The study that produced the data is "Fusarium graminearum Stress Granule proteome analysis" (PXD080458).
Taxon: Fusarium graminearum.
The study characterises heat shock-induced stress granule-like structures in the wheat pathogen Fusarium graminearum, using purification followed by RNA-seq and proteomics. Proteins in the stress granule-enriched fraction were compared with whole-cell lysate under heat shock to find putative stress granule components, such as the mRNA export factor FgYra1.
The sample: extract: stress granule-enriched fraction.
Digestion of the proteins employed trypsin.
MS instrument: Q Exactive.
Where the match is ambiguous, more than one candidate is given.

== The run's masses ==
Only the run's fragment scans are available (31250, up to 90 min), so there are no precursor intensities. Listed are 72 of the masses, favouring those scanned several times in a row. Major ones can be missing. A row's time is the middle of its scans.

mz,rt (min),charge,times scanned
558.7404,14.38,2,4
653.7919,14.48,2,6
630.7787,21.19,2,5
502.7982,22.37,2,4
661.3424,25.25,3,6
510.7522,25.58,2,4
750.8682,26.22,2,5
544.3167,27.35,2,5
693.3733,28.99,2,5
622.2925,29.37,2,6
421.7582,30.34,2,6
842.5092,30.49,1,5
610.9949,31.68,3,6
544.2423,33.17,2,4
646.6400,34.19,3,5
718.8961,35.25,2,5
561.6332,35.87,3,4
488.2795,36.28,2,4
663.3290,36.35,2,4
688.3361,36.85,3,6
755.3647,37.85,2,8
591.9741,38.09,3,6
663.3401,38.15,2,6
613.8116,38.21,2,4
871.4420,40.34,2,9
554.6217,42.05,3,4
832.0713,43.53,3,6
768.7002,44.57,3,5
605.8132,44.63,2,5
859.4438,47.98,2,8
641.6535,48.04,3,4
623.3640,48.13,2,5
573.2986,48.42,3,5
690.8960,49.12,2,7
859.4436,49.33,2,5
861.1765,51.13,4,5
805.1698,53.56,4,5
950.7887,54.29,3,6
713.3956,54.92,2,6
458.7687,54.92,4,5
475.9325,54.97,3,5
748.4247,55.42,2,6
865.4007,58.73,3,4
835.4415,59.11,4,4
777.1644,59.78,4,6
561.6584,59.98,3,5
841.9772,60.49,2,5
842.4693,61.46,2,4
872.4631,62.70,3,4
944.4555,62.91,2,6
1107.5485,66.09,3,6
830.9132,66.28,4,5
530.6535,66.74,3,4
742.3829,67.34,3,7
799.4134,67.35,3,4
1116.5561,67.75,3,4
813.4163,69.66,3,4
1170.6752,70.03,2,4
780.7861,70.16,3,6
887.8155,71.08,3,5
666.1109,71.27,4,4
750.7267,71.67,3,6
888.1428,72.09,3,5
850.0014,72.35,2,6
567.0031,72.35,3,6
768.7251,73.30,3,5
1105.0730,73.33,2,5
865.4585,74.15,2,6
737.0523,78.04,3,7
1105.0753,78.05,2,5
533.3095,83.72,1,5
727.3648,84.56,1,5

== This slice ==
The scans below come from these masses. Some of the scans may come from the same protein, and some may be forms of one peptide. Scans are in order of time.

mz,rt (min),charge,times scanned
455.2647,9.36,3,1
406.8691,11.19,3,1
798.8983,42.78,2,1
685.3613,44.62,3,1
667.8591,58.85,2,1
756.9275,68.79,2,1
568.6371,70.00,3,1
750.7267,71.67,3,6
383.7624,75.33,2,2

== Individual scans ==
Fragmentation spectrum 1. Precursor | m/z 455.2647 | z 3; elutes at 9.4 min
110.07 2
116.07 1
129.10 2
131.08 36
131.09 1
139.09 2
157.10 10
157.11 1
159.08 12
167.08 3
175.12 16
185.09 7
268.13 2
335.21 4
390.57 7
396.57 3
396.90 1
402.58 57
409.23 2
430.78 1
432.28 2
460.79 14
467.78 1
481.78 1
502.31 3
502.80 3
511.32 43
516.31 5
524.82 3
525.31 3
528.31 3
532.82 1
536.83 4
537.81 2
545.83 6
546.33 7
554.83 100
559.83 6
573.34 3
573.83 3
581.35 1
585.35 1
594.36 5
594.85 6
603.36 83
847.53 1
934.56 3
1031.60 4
What each peak is: no assignments
Best match: not identified

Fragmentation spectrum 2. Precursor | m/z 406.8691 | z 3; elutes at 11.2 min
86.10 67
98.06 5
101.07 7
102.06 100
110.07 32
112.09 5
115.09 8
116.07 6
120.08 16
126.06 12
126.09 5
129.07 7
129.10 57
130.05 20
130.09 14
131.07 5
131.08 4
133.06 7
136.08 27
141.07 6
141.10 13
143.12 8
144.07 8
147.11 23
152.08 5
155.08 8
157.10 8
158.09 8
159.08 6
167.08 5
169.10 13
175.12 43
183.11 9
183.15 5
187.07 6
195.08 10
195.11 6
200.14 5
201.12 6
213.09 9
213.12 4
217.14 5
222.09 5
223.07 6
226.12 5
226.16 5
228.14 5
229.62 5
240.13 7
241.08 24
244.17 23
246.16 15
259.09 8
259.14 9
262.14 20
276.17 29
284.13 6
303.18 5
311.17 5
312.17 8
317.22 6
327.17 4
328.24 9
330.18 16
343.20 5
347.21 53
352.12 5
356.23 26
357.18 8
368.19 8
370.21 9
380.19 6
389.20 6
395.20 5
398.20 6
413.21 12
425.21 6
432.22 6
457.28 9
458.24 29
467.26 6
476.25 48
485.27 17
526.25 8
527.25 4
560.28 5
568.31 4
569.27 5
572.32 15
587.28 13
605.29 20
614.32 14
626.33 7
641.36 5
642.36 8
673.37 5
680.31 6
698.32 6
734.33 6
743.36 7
What each peak is: imm. E at 102.06 | y3 at 347.21 | y4 at 476.25 | y1 at 175.12 | y4-H2O at 458.24 | y2 at 276.17 | b4 at 356.23 | y5 at 605.29 | b5 at 485.27 | y3-NH3 at 330.18 | b6 at 614.32 | y5-H2O at 587.28 | y2-NH3 at 259.14 | b2-NH3 at 183.11 | a4 at 328.24 | y1-NH3 at 158.09 | int AGVE at 357.18 | b7 at 743.36 | b3-NH3 at 240.13 | b5-H2O at 467.26 | y6 at 734.33 | y4-H2O^2 at 229.62 | int AGV at 228.14 | b2 at 200.14 | imm. R-NH3 at 112.09
Best match: KAGVEEEEATR
Probability: 0.99

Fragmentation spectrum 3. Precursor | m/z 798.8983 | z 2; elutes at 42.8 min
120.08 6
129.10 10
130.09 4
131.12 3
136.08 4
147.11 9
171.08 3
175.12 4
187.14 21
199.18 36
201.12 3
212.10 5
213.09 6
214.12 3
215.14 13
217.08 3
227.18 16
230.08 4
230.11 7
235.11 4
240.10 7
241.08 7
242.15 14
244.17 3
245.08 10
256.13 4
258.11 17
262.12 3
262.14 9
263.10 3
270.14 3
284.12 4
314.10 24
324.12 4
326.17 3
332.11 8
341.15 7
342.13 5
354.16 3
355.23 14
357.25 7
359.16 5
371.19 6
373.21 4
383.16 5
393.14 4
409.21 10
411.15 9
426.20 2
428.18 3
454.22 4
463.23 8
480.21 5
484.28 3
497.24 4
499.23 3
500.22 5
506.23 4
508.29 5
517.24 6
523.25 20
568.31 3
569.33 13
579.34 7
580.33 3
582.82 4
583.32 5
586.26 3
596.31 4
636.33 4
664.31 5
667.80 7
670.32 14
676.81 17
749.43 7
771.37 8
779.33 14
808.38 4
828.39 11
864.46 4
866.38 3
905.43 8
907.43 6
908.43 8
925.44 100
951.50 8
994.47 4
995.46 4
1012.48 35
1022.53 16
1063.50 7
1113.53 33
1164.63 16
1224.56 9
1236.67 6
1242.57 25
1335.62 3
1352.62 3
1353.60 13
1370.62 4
What each peak is: y8 at 925.44 | a2 at 199.18 | y9 at 1012.48 | y10 at 1113.53 | y11 at 1242.57 | y4 at 523.25 | int QE at 258.11 | y12-H2O^2 at 676.81 | b2 at 227.18 | b3 at 355.23 | y5 at 670.32 | int LQ at 242.15 | y12-NH3 at 1353.60 | y7 at 828.39 | y1-H2O at 129.10 | y3 at 409.21 | y11-H2O at 1224.56 | y2 at 262.14 | y1 at 147.11 | y8-NH3 at 908.43 | y6 at 771.37 | y8^2 at 463.23 | int QE-CO at 230.11 | int QET-H2O at 341.15 | int QE-H2O at 240.10 | imm. F at 120.08 | y8-H2O at 907.43 | int LQE at 371.19 | int PGTFN at 517.24 | int PGTFNF at 664.31 | int QET at 359.16 | y1-NH3 at 130.09 | y12 at 1370.62 | y8-H2O^2 at 454.22 | y9-H2O at 994.47 | y4-NH3 at 506.23 | int FD-CO at 235.11 | int PGT at 256.13 | y9-NH3 at 995.46 | y12-H2O at 1352.62 | b4 at 484.28 | int FD at 263.10
Best match: LLQETSPGTFNFDK
Probability: 0.99

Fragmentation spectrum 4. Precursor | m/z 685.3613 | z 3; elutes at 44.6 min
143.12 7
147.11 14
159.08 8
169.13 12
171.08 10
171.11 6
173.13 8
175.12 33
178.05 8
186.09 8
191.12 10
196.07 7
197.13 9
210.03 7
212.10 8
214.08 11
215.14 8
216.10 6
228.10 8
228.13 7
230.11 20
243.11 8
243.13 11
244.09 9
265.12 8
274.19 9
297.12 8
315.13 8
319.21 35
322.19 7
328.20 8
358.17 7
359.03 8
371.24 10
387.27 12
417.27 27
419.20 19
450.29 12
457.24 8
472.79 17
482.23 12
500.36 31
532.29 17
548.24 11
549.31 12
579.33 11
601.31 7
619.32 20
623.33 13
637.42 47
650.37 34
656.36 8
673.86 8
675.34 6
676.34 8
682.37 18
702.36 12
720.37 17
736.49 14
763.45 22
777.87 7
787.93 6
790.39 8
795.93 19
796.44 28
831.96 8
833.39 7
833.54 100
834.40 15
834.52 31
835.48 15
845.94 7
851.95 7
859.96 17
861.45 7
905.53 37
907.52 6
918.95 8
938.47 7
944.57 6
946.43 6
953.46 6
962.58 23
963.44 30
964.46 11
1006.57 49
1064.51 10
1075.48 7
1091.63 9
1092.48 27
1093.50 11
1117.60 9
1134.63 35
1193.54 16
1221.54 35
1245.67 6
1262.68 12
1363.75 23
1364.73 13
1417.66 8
What each peak is: y7 at 833.54 | y5 at 637.42 | y5^2 at 319.21 | b10 at 1221.54 | y1 at 175.12 | y4 at 500.36 | b8 at 963.44 | y7^2 at 417.27 | y8 at 962.58 | b5 at 619.32 | b3 at 419.20 | y8-H2O^2 at 472.79 | b4 at 532.29 | b6 at 720.37 | a10 at 1193.54 | b7 at 834.40 | y6 at 736.49 | y3 at 387.27 | b8^2 at 482.23 | int PV-CO at 169.13 | b6-H2O at 702.36 | y2 at 274.19 | int NE at 244.09 | y9 at 1091.63 | int PV at 197.13 | b12 at 1417.66 | b5-H2O at 601.31 | b13^2 at 777.87 | b9-NH3 at 1075.48 | y8-H2O at 944.57 | b8-NH3 at 946.43 | int TN at 216.10
Best match: RFDLSTNEEEPVHLIVR
Probability: 0.99

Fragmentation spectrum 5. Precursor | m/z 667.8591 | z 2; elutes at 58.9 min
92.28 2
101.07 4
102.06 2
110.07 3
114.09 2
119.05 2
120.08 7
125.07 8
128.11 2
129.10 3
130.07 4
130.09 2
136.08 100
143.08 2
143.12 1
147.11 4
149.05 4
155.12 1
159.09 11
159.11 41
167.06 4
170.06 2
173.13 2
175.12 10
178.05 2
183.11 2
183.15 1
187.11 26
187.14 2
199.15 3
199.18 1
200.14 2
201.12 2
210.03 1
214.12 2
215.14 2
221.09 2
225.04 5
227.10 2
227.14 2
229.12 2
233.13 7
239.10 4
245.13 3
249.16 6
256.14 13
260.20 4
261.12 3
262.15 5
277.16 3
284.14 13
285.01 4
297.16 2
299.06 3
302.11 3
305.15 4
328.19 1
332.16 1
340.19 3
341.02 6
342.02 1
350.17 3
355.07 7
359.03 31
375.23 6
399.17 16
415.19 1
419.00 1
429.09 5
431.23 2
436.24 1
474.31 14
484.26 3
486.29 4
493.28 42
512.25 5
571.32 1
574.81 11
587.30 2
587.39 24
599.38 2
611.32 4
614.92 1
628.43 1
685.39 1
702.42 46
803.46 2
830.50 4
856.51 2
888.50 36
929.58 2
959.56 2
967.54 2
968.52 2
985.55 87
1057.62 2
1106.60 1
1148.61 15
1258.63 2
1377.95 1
What each peak is: imm. Y at 136.08 | y8 at 985.55 | y6 at 702.42 | y8^2 at 493.28 | a2 at 159.11 | y7 at 888.50 | b2 at 187.11 | y5 at 587.39 | int PWD at 399.17 | y9 at 1148.61 | y4 at 474.31 | int PW-CO at 256.14 | int PW at 284.14 | y9^2 at 574.81 | imm. W at 159.09 | y1 at 175.12 | int YP-CO at 233.13 | y3 at 375.23 | y2 at 262.15 | int PWDI at 512.25 | int PWDIV at 611.32 | int YP at 261.12 | y2-NH3 at 245.13 | b3 at 350.17 | int WD at 302.11 | y8-NH3 at 968.52 | int DI at 229.12 | int IS at 201.12 | int IS-CO at 173.13 | int IS-H2O at 183.11 | y8-H2O at 967.54 | int DIV at 328.19 | y6-NH3 at 685.39 | b3-H2O at 332.16 | y7-NH3^2 at 436.24
Best match: SVYPWDIVISR
Probability: 0.99

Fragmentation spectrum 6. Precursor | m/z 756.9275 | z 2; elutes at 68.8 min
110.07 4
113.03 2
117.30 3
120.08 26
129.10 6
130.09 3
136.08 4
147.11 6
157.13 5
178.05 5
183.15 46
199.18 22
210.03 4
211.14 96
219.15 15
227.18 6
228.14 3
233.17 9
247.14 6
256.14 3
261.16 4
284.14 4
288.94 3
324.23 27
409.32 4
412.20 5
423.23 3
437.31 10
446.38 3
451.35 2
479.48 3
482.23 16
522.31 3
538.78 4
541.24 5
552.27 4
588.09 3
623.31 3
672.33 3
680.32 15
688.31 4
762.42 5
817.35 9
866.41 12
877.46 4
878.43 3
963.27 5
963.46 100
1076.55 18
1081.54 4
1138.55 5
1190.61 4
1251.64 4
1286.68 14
What each peak is: y8 at 963.46 | int IP at 211.14 | int IP-CO at 183.15 | b3 at 324.23 | imm. F at 120.08 | a2 at 199.18 | y9 at 1076.55 | y8^2 at 482.23 | y6 at 680.32 | y11 at 1286.68 | y7 at 866.41 | b4 at 437.31 | b2 at 227.18 | y1 at 147.11 | y1-H2O at 129.10 | int PWGAE at 541.24 | int PWGA at 412.20 | a4 at 409.32 | y9^2 at 538.78 | int PWGAEF at 688.31 | int PW at 284.14 | y4 at 552.27 | y3 at 423.23 | int PW-CO at 256.14 | y5 at 623.31 | y1-NH3 at 130.09
Best match: LIPLLPWGAEFEK
Probability: 0.99

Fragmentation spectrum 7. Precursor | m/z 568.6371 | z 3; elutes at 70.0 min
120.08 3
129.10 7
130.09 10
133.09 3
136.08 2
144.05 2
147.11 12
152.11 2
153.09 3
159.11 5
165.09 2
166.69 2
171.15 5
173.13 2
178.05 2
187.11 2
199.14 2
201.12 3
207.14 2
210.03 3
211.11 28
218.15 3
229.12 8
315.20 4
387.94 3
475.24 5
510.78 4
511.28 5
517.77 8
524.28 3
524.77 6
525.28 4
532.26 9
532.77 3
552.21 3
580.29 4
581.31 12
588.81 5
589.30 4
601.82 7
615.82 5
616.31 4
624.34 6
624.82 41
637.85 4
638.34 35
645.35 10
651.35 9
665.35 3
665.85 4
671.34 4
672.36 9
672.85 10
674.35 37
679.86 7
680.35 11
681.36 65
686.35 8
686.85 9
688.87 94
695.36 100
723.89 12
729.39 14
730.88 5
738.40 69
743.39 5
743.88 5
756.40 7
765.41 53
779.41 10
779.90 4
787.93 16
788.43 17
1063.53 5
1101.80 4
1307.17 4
What each peak is: no assignments
Best match: not identified

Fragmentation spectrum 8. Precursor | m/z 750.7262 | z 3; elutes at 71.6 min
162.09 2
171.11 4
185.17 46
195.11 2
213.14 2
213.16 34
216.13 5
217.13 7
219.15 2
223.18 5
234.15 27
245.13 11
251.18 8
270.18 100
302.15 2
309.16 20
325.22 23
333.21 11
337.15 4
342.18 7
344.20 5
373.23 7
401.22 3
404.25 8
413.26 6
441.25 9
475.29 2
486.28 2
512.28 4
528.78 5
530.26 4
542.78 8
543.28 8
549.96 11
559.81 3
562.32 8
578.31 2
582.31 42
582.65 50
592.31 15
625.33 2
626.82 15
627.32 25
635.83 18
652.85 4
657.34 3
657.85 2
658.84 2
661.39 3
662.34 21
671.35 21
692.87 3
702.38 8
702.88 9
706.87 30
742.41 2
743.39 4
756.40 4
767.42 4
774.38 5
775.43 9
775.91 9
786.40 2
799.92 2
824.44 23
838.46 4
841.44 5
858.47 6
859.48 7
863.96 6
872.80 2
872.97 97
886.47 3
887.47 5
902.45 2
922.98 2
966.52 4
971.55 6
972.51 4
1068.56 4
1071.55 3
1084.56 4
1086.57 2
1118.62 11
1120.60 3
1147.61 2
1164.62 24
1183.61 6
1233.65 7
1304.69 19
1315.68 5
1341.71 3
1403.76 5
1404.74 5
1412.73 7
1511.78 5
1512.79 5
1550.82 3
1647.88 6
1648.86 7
What each peak is: no assignments
Best match: not identified

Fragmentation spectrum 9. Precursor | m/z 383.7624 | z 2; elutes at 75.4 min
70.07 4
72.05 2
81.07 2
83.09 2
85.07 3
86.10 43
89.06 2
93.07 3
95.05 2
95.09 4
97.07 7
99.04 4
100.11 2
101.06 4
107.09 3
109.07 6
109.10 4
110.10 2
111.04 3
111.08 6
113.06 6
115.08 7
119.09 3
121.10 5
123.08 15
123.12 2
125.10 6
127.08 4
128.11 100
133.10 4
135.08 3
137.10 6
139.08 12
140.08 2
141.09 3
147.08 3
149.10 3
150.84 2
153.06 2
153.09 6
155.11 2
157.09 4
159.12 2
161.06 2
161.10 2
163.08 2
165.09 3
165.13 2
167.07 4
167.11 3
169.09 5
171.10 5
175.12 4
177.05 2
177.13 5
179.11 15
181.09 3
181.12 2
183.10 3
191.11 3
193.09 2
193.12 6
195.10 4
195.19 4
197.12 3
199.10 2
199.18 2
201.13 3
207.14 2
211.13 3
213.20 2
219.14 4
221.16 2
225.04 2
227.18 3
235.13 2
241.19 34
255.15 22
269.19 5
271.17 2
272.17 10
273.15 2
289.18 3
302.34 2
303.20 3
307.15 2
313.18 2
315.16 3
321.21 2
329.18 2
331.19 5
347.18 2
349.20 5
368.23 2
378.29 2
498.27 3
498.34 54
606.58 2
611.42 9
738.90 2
What each peak is: no assignments
Best match: no peptide assigned

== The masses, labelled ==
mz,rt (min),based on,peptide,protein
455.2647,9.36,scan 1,unassigned,-
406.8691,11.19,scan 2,KAGVEEEEATR,Dipeptidyl peptidase 3 (A0A4U9FC18)
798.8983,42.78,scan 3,LLQETSPGTFNFDK,Dipeptidyl peptidase 3 (A0A4U9FC18)
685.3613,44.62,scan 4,RFDLSTNEEEPVHLIVR,Eukaryotic translation initiation factor 3 subunit D (A0A4E9ERG9)
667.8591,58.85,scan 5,SVYPWDIVISR,Eukaryotic translation initiation factor 3 subunit D (A0A4E9ERG9)
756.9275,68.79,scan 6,LIPLLPWGAEFEK,Dipeptidyl peptidase 3 (A0A4U9FC18)
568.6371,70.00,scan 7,unassigned,-
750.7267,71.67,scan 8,unassigned,-
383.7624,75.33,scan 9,unassigned,-

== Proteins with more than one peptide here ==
- Scans 2, 3 and 6: 3 peptides of Dipeptidyl peptidase 3 (FUG_LOCUS257869, A0A4U9FC18, Gibberella zeae). These scans cover residues 138-148, 407-419 and 512-525 of its 762 residues.
- Scans 4 and 5: 2 peptides of Eukaryotic translation initiation factor 3 subunit D (FUG_LOCUS580590, A0A4E9ERG9, Gibberella zeae). These scans cover residues 640-650 and 746-762 of its 938 residues.